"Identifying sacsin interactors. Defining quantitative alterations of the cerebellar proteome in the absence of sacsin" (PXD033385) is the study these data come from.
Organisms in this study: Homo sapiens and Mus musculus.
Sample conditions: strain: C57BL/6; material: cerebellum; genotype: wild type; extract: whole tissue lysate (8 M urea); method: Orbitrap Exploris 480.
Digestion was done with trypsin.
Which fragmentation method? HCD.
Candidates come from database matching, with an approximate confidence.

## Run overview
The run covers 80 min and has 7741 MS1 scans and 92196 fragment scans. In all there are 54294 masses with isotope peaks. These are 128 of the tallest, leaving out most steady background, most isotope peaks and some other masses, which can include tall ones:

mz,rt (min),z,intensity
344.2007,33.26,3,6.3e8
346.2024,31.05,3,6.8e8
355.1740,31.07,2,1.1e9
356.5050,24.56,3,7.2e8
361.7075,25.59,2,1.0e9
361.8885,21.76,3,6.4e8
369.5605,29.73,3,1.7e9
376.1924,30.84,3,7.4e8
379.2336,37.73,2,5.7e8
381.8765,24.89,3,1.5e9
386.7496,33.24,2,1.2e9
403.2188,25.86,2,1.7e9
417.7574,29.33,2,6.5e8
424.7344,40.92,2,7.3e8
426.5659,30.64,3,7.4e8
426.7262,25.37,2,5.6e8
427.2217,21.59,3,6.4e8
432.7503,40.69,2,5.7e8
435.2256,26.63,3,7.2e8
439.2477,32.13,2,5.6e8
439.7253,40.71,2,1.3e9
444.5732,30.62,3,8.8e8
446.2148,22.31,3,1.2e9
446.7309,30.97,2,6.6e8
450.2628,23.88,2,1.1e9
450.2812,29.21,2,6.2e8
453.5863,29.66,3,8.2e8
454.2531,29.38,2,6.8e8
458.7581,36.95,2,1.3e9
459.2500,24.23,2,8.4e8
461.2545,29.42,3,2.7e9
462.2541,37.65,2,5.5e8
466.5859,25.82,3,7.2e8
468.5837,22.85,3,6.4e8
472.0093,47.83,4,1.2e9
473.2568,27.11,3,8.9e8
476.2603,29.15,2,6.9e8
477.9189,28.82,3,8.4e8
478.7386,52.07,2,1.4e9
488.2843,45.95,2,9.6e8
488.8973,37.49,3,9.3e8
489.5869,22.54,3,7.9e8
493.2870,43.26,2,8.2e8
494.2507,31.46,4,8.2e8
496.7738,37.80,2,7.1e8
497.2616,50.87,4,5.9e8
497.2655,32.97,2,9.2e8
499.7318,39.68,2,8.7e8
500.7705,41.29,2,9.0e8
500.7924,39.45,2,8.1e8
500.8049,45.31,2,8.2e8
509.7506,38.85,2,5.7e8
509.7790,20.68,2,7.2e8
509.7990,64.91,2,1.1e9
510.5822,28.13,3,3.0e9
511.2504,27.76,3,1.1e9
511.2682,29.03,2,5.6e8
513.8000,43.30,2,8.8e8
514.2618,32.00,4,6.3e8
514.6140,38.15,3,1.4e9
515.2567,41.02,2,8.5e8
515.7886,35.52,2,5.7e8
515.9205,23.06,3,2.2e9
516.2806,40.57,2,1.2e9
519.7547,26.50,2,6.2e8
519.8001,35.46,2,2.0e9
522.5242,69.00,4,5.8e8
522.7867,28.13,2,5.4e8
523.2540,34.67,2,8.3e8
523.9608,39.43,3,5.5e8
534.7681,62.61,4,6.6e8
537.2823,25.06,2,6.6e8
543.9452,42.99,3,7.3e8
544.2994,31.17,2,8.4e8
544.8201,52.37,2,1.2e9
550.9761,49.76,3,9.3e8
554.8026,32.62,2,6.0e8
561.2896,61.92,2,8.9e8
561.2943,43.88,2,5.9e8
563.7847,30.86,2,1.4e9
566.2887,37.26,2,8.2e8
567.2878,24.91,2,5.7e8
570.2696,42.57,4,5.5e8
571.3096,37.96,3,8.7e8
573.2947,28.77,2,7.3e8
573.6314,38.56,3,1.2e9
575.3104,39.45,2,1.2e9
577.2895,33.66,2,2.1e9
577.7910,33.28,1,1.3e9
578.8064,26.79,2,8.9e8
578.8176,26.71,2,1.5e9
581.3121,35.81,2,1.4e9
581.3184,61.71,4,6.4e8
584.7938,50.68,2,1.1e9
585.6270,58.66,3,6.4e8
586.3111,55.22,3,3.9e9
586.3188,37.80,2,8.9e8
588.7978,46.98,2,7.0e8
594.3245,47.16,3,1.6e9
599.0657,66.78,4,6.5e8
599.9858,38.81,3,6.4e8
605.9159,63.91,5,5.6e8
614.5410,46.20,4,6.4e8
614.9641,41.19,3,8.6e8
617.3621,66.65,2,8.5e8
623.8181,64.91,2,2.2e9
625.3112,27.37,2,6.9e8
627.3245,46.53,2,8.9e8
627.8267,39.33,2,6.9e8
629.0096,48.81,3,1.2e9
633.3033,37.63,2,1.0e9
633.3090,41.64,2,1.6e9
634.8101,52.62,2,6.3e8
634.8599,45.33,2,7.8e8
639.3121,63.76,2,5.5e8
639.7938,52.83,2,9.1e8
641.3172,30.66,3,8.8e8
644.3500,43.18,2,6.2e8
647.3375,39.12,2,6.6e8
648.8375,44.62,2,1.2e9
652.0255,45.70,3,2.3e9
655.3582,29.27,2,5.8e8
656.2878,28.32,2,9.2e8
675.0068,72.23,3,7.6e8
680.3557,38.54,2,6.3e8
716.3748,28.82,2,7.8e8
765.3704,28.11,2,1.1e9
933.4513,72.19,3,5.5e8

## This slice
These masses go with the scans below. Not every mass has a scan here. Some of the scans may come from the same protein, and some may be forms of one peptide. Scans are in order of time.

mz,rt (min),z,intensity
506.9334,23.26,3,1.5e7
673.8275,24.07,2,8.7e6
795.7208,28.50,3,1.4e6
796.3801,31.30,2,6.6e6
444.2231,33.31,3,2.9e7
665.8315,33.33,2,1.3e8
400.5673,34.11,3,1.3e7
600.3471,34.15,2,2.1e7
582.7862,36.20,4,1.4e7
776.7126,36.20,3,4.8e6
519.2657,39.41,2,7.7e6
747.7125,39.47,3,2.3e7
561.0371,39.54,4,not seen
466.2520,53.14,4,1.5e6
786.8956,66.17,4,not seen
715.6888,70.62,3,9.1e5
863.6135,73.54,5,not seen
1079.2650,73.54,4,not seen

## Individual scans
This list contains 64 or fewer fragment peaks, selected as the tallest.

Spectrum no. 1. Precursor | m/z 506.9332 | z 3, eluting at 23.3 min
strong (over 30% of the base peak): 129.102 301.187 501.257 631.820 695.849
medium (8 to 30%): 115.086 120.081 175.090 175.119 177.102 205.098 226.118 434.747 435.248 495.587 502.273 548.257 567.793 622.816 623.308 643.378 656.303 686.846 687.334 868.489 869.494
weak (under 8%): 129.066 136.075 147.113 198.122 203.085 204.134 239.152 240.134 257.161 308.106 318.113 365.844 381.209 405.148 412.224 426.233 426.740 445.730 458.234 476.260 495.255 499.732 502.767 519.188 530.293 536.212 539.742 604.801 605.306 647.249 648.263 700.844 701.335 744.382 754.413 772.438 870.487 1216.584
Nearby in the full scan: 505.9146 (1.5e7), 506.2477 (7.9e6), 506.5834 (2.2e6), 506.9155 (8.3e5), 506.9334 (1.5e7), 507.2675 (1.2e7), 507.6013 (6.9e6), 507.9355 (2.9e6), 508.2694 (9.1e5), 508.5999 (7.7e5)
Call: KQQMLEREMAVR
Conf.: 99%
Fragment annotation: 175.119 y1, 476.260 y4, 605.306 y5, 381.209 y6²⁺, 445.730 y7²⁺, 502.273 y8²⁺, 567.793 y9²⁺, 631.820 y10²⁺, 695.849 y11²⁺, 257.161 b2, 623.308 b10²⁺, 744.382 y6-NH3, 622.816 y10-H2O²⁺, 686.846 y11-H2O²⁺, 687.334 y11-NH3²⁺, 239.152 b2-H2O, 240.134 b2-NH3, 120.081 b2-H2O²⁺, 501.257 p-NH3³⁺
Apparently also in the isolation window: MADSGGQPQLTQPGK (3+, m/z 505.58): 147.113 y1, 203.085 b2, 204.134 y2, 301.187 y3, 318.113 b3, 519.188 b6, 530.293 y5, 643.378 y6, 647.249 b7, 868.489 y8

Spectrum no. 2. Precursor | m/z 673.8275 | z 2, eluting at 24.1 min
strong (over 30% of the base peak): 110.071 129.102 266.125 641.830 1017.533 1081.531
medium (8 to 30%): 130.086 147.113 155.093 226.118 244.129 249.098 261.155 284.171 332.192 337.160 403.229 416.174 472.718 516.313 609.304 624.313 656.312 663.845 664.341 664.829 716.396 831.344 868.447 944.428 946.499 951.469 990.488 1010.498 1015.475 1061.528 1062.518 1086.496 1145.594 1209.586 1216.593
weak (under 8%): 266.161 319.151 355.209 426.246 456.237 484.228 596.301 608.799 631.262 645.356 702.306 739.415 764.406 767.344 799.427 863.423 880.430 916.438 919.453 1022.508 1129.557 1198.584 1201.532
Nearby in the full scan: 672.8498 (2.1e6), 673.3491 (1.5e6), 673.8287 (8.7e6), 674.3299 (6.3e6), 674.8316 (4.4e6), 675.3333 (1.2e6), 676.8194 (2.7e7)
Call: HQAFM(+15.99)AELAANK
Conf.: 99%
Fragment annotation: 147.113 y1, 261.155 y2, 332.192 y3, 403.229 y4, 516.313 y5, 645.356 y6, 716.396 y7, 863.423 y8, 1010.498 y9, 1081.531 y10, 1209.586 y11, 266.125 b2, 337.160 b3, 484.228 b4, 631.262 b5, 702.306 b6, 831.344 b7, 416.174 b7²⁺, 944.428 b8, 472.718 b8²⁺, 1015.475 b9, 1086.496 b10, 129.102 y1-H2O, 130.086 y1-NH3, 244.129 y2-NH3, 799.427 y8-CH4SO, 946.499 y9-CH4SO, 1017.533 y10-CH4SO, 1145.594 y11-CH4SO, 596.301 y11-H2O²⁺, 249.098 b2-NH3, 319.151 b3-H2O, 767.344 b7-CH4SO, 880.430 b8-CH4SO, 951.469 b9-CH4SO, 1022.508 b10-CH4SO, 456.237 a4, 916.438 a8, 641.830 p-CH4SO²⁺, 664.829 p-H2O²⁺, 110.071 H immonium
Apparently also in the isolation window: KSNFEEALAAHK (2+, m/z 672.85): 284.171 y2, 355.209 y3, 426.246 y4, 868.447 y8, 919.453 b8, 990.488 b9, 1061.528 b10, 1129.557 y10, 1198.584 b11, 1216.593 y11

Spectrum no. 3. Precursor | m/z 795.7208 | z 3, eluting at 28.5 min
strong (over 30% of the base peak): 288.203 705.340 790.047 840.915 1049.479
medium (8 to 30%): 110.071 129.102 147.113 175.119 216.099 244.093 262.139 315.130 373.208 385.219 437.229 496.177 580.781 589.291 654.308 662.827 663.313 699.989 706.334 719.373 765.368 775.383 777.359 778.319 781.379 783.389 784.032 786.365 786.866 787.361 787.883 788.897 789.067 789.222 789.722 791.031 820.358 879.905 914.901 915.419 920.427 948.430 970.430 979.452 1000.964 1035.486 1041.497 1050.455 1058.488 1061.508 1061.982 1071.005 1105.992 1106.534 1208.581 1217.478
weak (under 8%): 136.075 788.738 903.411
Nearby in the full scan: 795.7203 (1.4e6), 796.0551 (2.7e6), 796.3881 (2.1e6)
Call: LRDNREQQHFLQDC(+57.02)QELR
Conf.: 99%
Fragment annotation: 175.119 y1, 288.203 y2, 705.340 y5, 820.358 y6, 948.430 y7, 1061.508 y8, 1208.581 y9, 1000.964 y15²⁺, 1058.488 y16²⁺, 385.219 b3, 589.291 b9²⁺, 662.827 b10²⁺, 719.373 b11²⁺, 783.389 b12²⁺, 840.915 b13²⁺, 1049.479 b16²⁺, 580.781 b9-NH3²⁺, 654.308 b10-NH3²⁺, 789.722 p-H2O³⁺, 790.047 p-NH3³⁺, 216.099 int QD-CO, 244.093 int QD, 110.071 H immonium

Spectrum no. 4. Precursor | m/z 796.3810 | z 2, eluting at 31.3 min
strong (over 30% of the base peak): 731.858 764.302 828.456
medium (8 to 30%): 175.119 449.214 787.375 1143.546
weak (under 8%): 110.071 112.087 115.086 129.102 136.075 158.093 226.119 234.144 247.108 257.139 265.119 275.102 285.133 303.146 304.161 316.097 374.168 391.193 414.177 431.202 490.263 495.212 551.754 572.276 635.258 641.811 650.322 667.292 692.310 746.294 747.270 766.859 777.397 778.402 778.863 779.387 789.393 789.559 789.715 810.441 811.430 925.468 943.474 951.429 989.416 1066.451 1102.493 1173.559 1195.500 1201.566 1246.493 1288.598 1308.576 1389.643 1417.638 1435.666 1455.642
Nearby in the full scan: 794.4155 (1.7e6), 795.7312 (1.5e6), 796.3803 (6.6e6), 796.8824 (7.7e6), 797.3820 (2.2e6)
Call: EYRPCDPQLVSER
Conf.: 99%
Fragment annotation: 175.119 y1, 304.161 y2, 391.193 y3, 490.263 y4, 828.456 y7, 943.474 y8, 1143.546 y10, 572.276 y10²⁺, 650.322 y11²⁺, 731.858 y12²⁺, 449.214 b3, 764.302 b6, 989.416 b8, 495.212 b8²⁺, 1102.493 b9, 551.754 b9²⁺, 1201.566 b10, 1288.598 b11, 1417.638 b12, 158.093 y1-NH3, 374.168 y3-NH3, 810.441 y7-H2O, 811.430 y7-NH3, 925.468 y8-H2O, 641.811 y11-NH3²⁺, 275.102 b2-H2O, 431.202 b3-H2O, 746.294 b6-H2O, 747.270 b6-NH3, 265.119 a2, 1389.643 a12, 787.375 p-H2O²⁺, 226.119 int PQ, 316.097 int PCD, 112.087 R-NH3 immonium, 136.075 Y immonium

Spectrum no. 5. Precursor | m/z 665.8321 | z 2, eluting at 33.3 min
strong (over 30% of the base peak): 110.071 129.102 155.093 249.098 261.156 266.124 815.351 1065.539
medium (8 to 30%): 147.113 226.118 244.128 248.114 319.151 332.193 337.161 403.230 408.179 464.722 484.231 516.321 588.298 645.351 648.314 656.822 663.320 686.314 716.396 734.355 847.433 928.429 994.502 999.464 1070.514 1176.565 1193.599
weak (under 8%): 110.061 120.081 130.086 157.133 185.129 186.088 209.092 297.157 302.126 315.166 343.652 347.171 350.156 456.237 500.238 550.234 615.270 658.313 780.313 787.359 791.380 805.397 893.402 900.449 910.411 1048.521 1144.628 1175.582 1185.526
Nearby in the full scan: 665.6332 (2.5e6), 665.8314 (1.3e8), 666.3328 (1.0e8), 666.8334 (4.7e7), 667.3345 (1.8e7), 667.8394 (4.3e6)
Against scan 2, the neutral mass is about 15.99 Da lighter. Recurring here: scan 2's b3, b4, y1, y2, y3, y4, y6 and y7. Moved by the same mass, divided by the ion's charge: that scan's b5 to 615.270, b6 to 686.314, b7 to 815.351, b7²⁺ to 408.179, b8 to 928.429.
Call: HQAFMAELAANK
Conf.: 99%
Fragment annotation: 147.113 y1, 261.156 y2, 332.193 y3, 403.230 y4, 645.351 y6, 716.396 y7, 847.433 y8, 994.502 y9, 1065.539 y10, 1193.599 y11, 266.124 b2, 337.161 b3, 484.231 b4, 615.270 b5, 686.314 b6, 815.351 b7, 408.179 b7²⁺, 928.429 b8, 464.722 b8²⁺, 999.464 b9, 500.238 b9²⁺, 1070.514 b10, 129.102 y1-H2O, 130.086 y1-NH3, 244.128 y2-NH3, 315.166 y3-NH3, 1048.521 y10-NH3, 1175.582 y11-H2O, 1176.565 y11-NH3, 588.298 y11-H2O²⁺, 248.114 b2-H2O, 249.098 b2-NH3, 319.151 b3-H2O, 456.237 a4, 658.313 a6, 787.359 a7, 656.822 p-H2O²⁺, 157.133 int LA-CO, 185.129 int LA, 186.088 int AN, 347.171 int QAF, 350.156 int AFM, 110.071 H immonium, 120.081 F immonium

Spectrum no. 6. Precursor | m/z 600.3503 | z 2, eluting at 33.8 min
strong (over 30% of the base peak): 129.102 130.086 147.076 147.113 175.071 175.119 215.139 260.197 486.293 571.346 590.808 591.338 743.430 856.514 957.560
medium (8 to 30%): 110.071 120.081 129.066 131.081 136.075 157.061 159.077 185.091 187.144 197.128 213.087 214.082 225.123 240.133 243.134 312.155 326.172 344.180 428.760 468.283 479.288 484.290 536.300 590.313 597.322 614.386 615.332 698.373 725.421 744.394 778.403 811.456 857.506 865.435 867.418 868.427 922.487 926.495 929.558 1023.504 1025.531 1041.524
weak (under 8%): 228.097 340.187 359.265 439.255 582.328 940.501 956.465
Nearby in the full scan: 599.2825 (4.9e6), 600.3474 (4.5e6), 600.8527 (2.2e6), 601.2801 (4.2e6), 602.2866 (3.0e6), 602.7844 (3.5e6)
Call: ELTLEKPELK
Conf.: 90%
Fragment annotation: 147.113 y1, 260.197 y2, 486.293 y4, 614.386 y5, 743.430 y6, 856.514 y7, 428.760 y7²⁺, 957.560 y8, 479.288 y8²⁺, 243.134 b2, 344.180 b3, 811.456 b7, 940.501 b8, 129.102 y1-H2O, 130.086 y1-NH3, 468.283 y4-H2O, 725.421 y6-H2O, 225.123 b2-H2O, 326.172 b3-H2O, 439.255 b4-H2O, 922.487 b8-H2O, 215.139 a2, 591.338 p-H2O²⁺, 340.187 int PEL

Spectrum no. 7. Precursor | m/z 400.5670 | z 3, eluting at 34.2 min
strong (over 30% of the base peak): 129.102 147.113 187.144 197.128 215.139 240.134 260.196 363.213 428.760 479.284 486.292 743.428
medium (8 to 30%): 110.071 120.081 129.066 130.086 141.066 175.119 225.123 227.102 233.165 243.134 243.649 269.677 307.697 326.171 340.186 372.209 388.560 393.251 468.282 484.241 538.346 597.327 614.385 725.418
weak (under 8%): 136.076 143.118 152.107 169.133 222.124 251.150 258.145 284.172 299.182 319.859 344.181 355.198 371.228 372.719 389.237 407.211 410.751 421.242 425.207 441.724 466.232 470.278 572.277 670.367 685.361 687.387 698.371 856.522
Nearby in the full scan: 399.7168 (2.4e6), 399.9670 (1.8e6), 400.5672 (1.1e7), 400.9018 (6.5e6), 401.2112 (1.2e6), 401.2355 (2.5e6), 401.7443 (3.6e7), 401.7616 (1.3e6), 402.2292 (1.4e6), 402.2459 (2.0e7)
The same neutral mass as scan 6, at another charge and at about the same time. Recurring here: scan 6's b3, y1, y2, y4, y5, y6, y7²⁺ and y8²⁺.
Call: ELTLEKPELK
Conf.: 99%
Fragment annotation: 147.113 y1, 260.196 y2, 389.237 y3, 486.292 y4, 243.649 y4²⁺, 614.385 y5, 307.697 y5²⁺, 743.428 y6, 428.760 y7²⁺, 479.284 y8²⁺, 319.859 y8³⁺, 243.134 b2, 344.181 b3, 129.102 y1-H2O, 130.086 y1-NH3, 371.228 y3-H2O, 372.209 y3-NH3, 468.282 y4-H2O, 299.182 y5-NH3²⁺, 725.418 y6-H2O, 363.213 y6-H2O²⁺, 470.278 y8-H2O²⁺, 225.123 b2-H2O, 326.171 b3-H2O, 215.139 a2, 227.102 int PE, 240.134 int EK-H2O, 258.145 int EK, 340.186 int PEL, 355.198 int EKP, 484.241 int EKPE

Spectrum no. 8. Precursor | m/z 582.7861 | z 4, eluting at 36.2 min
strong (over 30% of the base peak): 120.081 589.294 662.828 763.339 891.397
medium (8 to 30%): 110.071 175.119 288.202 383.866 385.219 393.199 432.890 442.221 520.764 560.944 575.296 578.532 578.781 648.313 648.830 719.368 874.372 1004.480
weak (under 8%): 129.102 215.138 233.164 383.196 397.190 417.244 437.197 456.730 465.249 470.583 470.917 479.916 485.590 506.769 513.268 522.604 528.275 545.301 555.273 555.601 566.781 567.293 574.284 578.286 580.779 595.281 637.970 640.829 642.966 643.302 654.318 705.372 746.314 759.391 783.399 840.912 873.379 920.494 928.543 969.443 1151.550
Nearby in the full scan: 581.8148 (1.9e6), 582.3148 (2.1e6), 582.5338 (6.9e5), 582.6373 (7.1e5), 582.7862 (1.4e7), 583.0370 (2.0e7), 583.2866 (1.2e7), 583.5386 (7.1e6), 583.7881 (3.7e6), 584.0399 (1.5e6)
Against scan 3, this peptide measures about 57.03 Da lighter. The peaks in common include scan 3's b3, b9²⁺, b10²⁺, b11²⁺, b12²⁺, b13²⁺, y1 and y2. Moved by the same mass: that scan's y5 to 648.313, y6 to 763.339, y7 to 891.397, y8 to 1004.480, y9 to 1151.550.
Call: LRDNREQQHFLQDCQELR
Conf.: 99%
Fragment annotation: 175.119 y1, 288.202 y2, 417.244 y3, 545.301 y4, 648.313 y5, 763.339 y6, 891.397 y7, 1004.480 y8, 1151.550 y9, 385.219 b3, 520.764 b8²⁺, 589.294 b9²⁺, 393.199 b9³⁺, 662.828 b10²⁺, 442.221 b10³⁺, 719.368 b11²⁺, 479.916 b11³⁺, 783.399 b12²⁺, 522.604 b12³⁺, 840.912 b13²⁺, 560.944 b13³⁺, 595.281 b14³⁺, 637.970 b15³⁺, 528.275 y4-NH3, 746.314 y6-NH3, 873.379 y7-H2O, 874.372 y7-NH3, 437.197 y7-H2O²⁺, 580.779 b9-NH3²⁺, 654.318 b10-NH3²⁺, 578.286 p-H2O⁴⁺, 578.532 p-NH3⁴⁺, 110.071 H immonium, 120.081 F immonium, 578.781 p-NH3⁴⁺+i

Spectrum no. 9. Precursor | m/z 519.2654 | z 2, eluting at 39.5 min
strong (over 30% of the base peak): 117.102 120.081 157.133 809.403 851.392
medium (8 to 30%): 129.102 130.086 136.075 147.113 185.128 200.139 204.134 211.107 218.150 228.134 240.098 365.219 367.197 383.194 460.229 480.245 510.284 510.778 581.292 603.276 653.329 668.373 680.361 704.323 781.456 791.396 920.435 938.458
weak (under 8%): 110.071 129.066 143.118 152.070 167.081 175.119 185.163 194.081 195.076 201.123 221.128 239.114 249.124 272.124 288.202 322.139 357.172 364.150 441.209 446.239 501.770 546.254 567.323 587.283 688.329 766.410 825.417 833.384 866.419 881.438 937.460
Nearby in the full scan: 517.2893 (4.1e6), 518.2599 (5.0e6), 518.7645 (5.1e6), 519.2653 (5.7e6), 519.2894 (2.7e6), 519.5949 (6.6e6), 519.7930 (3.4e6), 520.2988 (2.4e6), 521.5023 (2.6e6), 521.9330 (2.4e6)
Call: VGDLYSDLR
Conf.: 90%
Fragment annotation: 175.119 y1, 288.202 y2, 653.329 y5, 766.410 y6, 881.438 y7, 938.458 y8, 272.124 b3, 367.197 b4-H2O, 129.102 a2, 136.075 Y immonium

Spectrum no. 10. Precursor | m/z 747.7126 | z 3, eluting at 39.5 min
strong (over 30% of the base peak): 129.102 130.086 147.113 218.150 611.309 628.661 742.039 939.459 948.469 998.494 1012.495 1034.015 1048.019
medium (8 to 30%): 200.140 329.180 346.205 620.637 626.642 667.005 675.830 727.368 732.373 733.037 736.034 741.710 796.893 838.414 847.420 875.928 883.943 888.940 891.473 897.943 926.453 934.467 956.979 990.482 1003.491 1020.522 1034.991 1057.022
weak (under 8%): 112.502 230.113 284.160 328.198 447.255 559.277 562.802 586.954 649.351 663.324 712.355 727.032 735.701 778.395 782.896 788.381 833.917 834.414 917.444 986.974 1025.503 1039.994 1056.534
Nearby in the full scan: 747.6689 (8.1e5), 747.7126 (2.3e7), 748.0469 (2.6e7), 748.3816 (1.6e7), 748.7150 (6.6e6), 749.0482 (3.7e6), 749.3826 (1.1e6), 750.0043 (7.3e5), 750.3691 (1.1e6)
Call: LEDLHRRWDELETTTQAK
Conf.: 99%
Fragment annotation: 147.113 y1, 218.150 y2, 346.205 y3, 447.255 y4, 649.351 y6, 778.395 y7, 891.473 y8, 1020.522 y9, 628.661 y15³⁺, 667.005 y16³⁺, 611.309 b9²⁺, 675.830 b10²⁺, 732.373 b11²⁺, 796.893 b12²⁺, 847.420 b13²⁺, 897.943 b14²⁺, 948.469 b15²⁺, 1012.495 b16²⁺, 1048.019 b17²⁺, 129.102 y1-H2O, 130.086 y1-NH3, 200.140 y2-H2O, 328.198 y3-H2O, 329.180 y3-NH3, 1003.491 y9-NH3, 559.277 y10-H2O²⁺, 788.381 b12-NH3²⁺, 838.414 b13-H2O²⁺, 888.940 b14-H2O²⁺, 939.459 b15-H2O²⁺, 741.710 p-H2O³⁺, 742.039 p-NH3³⁺, 230.113 int TQ

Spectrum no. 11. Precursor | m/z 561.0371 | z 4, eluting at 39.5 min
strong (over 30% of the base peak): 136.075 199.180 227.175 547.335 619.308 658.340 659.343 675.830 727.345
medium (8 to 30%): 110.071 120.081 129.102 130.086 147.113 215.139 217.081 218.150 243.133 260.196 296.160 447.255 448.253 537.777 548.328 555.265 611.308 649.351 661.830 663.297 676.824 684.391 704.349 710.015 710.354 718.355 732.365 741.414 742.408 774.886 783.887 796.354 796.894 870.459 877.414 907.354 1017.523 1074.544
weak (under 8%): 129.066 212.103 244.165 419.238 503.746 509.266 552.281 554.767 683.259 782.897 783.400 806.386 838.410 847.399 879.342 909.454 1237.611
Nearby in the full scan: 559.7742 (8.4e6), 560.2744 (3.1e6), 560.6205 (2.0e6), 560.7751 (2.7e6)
The same neutral mass as scan 10, at another charge and at about the same time. Recurring here: scan 10's b9²⁺, b10²⁺, b11²⁺, b12²⁺, y1, y2, y4 and y6.
Call: LEDLHRRWDELETTTQAK
Conf.: 99%
Fragment annotation: 147.113 y1, 218.150 y2, 447.255 y4, 649.351 y6, 710.015 y17³⁺, 243.133 b2, 611.308 b9²⁺, 675.830 b10²⁺, 732.365 b11²⁺, 796.894 b12²⁺, 129.102 y1-H2O, 130.086 y1-NH3, 838.410 b13-H2O²⁺, 215.139 a2, 110.071 H immonium, 710.354 y17³⁺+i
Apparently also in the isolation window: ILTDYGFEGHPFRK (3+, m/z 560.62): 227.175 b2, 547.335 y4, 684.391 y5, 741.414 y6, 870.459 y7, 1017.523 y8, 1074.544 y9, 1237.611 y10

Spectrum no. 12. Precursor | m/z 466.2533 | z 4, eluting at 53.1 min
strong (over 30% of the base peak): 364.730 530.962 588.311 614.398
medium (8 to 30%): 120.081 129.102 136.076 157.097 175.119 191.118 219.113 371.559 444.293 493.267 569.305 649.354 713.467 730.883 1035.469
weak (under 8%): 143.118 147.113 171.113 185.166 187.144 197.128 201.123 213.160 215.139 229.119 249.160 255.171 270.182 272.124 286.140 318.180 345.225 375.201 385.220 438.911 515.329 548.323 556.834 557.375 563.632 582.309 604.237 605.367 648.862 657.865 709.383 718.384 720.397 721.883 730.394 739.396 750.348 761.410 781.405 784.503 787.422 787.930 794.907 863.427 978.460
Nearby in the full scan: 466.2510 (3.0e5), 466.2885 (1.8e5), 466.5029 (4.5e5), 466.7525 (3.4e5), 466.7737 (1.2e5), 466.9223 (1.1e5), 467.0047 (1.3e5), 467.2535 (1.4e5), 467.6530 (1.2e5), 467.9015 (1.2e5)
Call: VGDLYSDLRDGRNLLR
Conf.: 99%
Fragment annotation: 175.119 y1, 515.329 y4, 364.730 y6²⁺, 556.834 y9²⁺, 371.559 y9³⁺, 657.865 y11²⁺, 438.911 y11³⁺, 739.396 y12²⁺, 493.267 y12³⁺, 530.962 y13³⁺, 569.305 y14³⁺, 588.311 y15³⁺, 157.097 b2, 272.124 b3, 548.323 y9-NH3²⁺, 648.862 y11-H2O²⁺, 649.354 y11-NH3²⁺, 730.394 y12-H2O²⁺, 730.883 y12-NH3²⁺, 787.422 y13-NH3²⁺, 129.102 a2, 201.123 int DL-CO, 229.119 int DL, 286.140 int GDL, 385.220 int DLR, 136.076 Y immonium, 787.930 y13-NH3²⁺+i
Apparently also in the isolation window: FAVGIVIGR (2+, m/z 466.29): 219.113 b2, 318.180 b3, 345.225 y3, 375.201 b4, 444.293 y4, 557.375 y5, 614.398 y6, 713.467 y7, 784.503 y8

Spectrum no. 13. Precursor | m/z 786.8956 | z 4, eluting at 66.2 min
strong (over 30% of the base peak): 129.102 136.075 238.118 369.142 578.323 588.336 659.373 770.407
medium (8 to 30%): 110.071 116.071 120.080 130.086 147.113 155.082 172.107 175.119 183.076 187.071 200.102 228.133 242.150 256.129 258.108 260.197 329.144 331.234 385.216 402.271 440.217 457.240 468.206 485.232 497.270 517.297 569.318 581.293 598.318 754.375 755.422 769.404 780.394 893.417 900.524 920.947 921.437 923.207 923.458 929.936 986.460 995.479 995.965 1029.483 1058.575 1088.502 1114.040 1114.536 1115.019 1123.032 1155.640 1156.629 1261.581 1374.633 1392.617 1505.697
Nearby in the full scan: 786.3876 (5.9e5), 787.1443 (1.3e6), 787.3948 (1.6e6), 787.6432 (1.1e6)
Call: QAEGVLSSQEYVLSHTEMPGTLQAADAAIK
Conf.: 99%
Fragment annotation: 147.113 y1, 260.197 y2, 331.234 y3, 402.271 y4, 517.297 y5, 588.336 y6, 659.373 y7, 900.524 y9, 1058.575 y11, 1155.640 y12, 578.323 y12²⁺, 200.102 b2, 329.144 b3, 485.232 b5, 598.318 b6, 1029.483 b10, 929.936 b17²⁺, 1123.032 b21²⁺, 129.102 y1-H2O, 130.086 y1-NH3, 770.407 y8-NH3, 385.216 y8-H2O²⁺, 569.318 y12-H2O²⁺, 1114.536 y21-NH3²⁺, 183.076 b2-NH3, 369.142 b4-NH3, 468.206 b5-NH3, 581.293 b6-NH3, 754.375 b8-H2O, 920.947 b17-H2O²⁺, 921.437 b17-NH3²⁺, 986.460 b18-H2O²⁺, 172.107 a2, 457.240 a5, 155.082 int PG, 187.071 int EG, 238.118 int PGT-H2O, 242.150 int LQ, 256.129 int PGT, 258.108 int QE, 497.270 int PGTLQ, 110.071 H immonium, 136.075 Y immonium

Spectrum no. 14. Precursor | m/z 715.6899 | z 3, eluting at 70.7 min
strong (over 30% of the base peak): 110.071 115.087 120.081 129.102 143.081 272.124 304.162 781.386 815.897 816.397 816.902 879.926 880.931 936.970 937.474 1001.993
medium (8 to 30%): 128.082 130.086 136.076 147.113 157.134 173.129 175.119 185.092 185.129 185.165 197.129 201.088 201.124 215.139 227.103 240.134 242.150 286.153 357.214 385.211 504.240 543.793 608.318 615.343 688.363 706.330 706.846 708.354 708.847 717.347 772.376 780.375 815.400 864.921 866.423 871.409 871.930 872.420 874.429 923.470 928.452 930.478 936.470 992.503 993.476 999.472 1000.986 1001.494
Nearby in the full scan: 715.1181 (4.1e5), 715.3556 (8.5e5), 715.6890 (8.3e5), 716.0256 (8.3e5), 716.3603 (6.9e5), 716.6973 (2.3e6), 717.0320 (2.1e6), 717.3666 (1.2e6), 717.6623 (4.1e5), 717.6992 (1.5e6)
Call: AAELQAQW(+31.99)ERLEALAEER
Conf.: 90%
Fragment annotation: 175.119 y1, 304.162 y2, 504.240 y4, 688.363 y6, 930.478 y8, 543.793 y9²⁺, 608.318 y10²⁺, 717.347 y11²⁺, 781.386 y12²⁺, 816.902 y13²⁺, 880.931 y14²⁺, 937.474 y15²⁺, 1001.993 y16²⁺, 143.081 b2, 272.124 b3, 385.211 b4, 286.153 y2-H2O, 708.354 y11-H2O²⁺, 708.847 y11-NH3²⁺, 772.376 y12-H2O²⁺, 871.930 y14-H2O²⁺, 872.420 y14-NH3²⁺, 993.476 y16-NH3²⁺, 115.087 a2, 357.214 a4, 157.134 int AL-CO, 185.129 int AL, 201.088 int AE, 242.150 int LQ

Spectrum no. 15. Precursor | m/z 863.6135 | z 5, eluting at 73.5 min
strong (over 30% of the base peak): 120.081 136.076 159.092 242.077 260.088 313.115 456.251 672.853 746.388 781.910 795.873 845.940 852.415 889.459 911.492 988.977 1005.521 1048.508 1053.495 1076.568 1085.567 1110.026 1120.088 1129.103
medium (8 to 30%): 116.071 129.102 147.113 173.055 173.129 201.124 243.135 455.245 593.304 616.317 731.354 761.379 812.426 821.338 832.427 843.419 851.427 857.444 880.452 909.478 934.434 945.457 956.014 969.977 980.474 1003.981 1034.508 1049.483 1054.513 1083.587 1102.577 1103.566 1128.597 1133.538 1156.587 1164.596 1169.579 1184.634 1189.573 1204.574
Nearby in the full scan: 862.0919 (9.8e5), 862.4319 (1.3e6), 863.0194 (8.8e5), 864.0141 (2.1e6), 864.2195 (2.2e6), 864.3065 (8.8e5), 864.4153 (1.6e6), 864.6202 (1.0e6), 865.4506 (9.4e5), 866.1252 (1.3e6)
Call: ARSLFDANRAELFAQSC(+57.02)SALESWLESLQAQLHSDDYGK
Conf.: 99%
Fragment annotation: 147.113 y1, 821.338 y7, 934.434 y8, 1133.538 y10, 731.354 y13²⁺, 795.873 y14²⁺, 852.415 y15²⁺, 945.457 y16²⁺, 988.977 y17²⁺, 1053.495 y18²⁺, 1110.026 y19²⁺, 1102.577 b10, 616.317 b11²⁺, 672.853 b12²⁺, 746.388 b13²⁺, 781.910 b14²⁺, 845.940 b15²⁺, 889.459 b16²⁺, 593.304 b16³⁺, 1048.508 b19²⁺, 1169.579 b21²⁺, 129.102 y1-H2O, 843.419 y15-H2O²⁺, 980.474 y17-NH3²⁺, 1085.567 b10-NH3, 880.452 b16-H2O²⁺, 1003.981 b18-H2O²⁺, 1204.574 b22-NH3²⁺, 173.129 int SL-CO, 201.124 int SL, 243.135 int EL, 120.081 F immonium, 136.076 Y immonium, 159.092 W immonium

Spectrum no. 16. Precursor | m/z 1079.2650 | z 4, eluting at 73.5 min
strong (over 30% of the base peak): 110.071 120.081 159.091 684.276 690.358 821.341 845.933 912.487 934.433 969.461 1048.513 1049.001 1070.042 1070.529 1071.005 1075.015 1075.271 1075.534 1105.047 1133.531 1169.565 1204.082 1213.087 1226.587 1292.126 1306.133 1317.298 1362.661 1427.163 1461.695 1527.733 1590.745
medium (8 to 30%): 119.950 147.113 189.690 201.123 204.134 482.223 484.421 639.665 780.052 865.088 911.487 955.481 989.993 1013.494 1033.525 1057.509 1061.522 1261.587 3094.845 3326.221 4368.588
The same neutral mass as scan 15, in a different charge state and at about the same time. Recurring here: scan 15's b15²⁺, b19²⁺, b21²⁺, y1, y7, y8 and y10.
Call: ARSLFDANRAELFAQSC(+57.02)SALESWLESLQAQLHSDDYGK
Conf.: 90%
Fragment annotation: 147.113 y1, 204.134 y2, 482.223 y4, 684.276 y6, 821.341 y7, 934.433 y8, 1133.531 y10, 1261.587 y11, 1461.695 y13, 1590.745 y14, 690.358 b6, 845.933 b15²⁺, 969.461 b17²⁺, 1048.513 b19²⁺, 1105.047 b20²⁺, 1169.565 b21²⁺, 780.052 b21³⁺, 1213.087 b22²⁺, 1306.133 b23²⁺, 1362.661 b24²⁺, 1427.163 b25²⁺, 1204.082 b22-H2O²⁺, 1075.015 p-NH3⁴⁺, 201.123 int SL, 110.071 H immonium, 120.081 F immonium, 159.091 W immonium, 1075.271 p-NH3⁴⁺+i

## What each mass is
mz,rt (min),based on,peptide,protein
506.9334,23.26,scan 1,KQQMLEREMAVR,Sptbn2
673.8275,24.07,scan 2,HQAFM(+15.99)AELAANK,Sptbn2
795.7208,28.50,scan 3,LRDNREQQHFLQDC(+57.02)QELR,Sptbn2
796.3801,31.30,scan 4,EYRPCDPQLVSER,Sptbn2
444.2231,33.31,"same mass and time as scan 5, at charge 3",HQAFMAELAANK,Sptbn2
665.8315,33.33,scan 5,HQAFMAELAANK,Sptbn2
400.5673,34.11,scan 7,ELTLEKPELK,Sptbn2
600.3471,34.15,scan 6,ELTLEKPELK,Sptbn2
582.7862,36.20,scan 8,LRDNREQQHFLQDCQELR,Sptbn2
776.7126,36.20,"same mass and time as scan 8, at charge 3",LRDNREQQHFLQDCQELR,Sptbn2
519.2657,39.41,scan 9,VGDLYSDLR,Sptbn2
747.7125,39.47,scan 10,LEDLHRRWDELETTTQAK,Sptbn2
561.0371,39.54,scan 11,LEDLHRRWDELETTTQAK,Sptbn2
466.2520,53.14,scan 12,VGDLYSDLRDGRNLLR,Sptbn2
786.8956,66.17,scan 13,QAEGVLSSQEYVLSHTEMPGTLQAADAAIK,Sptbn2
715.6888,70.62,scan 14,AAELQAQW(+31.99)ERLEALAEER,Sptbn2
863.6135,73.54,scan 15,ARSLFDANRAELFAQSC(+57.02)SALESWLESLQAQLHSDDYGK,Sptbn2
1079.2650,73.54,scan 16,ARSLFDANRAELFAQSC(+57.02)SALESWLESLQAQLHSDDYGK,Sptbn2

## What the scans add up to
- Scans 1, 2, 3, 4, 5, 6, 7, 8, 9, 10, 11, 12, 13, 14, 15 and 16: 11 peptides of Spectrin beta chain (Sptbn2, Q68FG2). These scans cover residues 78-93, 603-615, 722-739, 1183-1212, 1274-1291, 1319-1330, 1342-1351, 1358-1413 and 1424-1435 of its 2388 residues.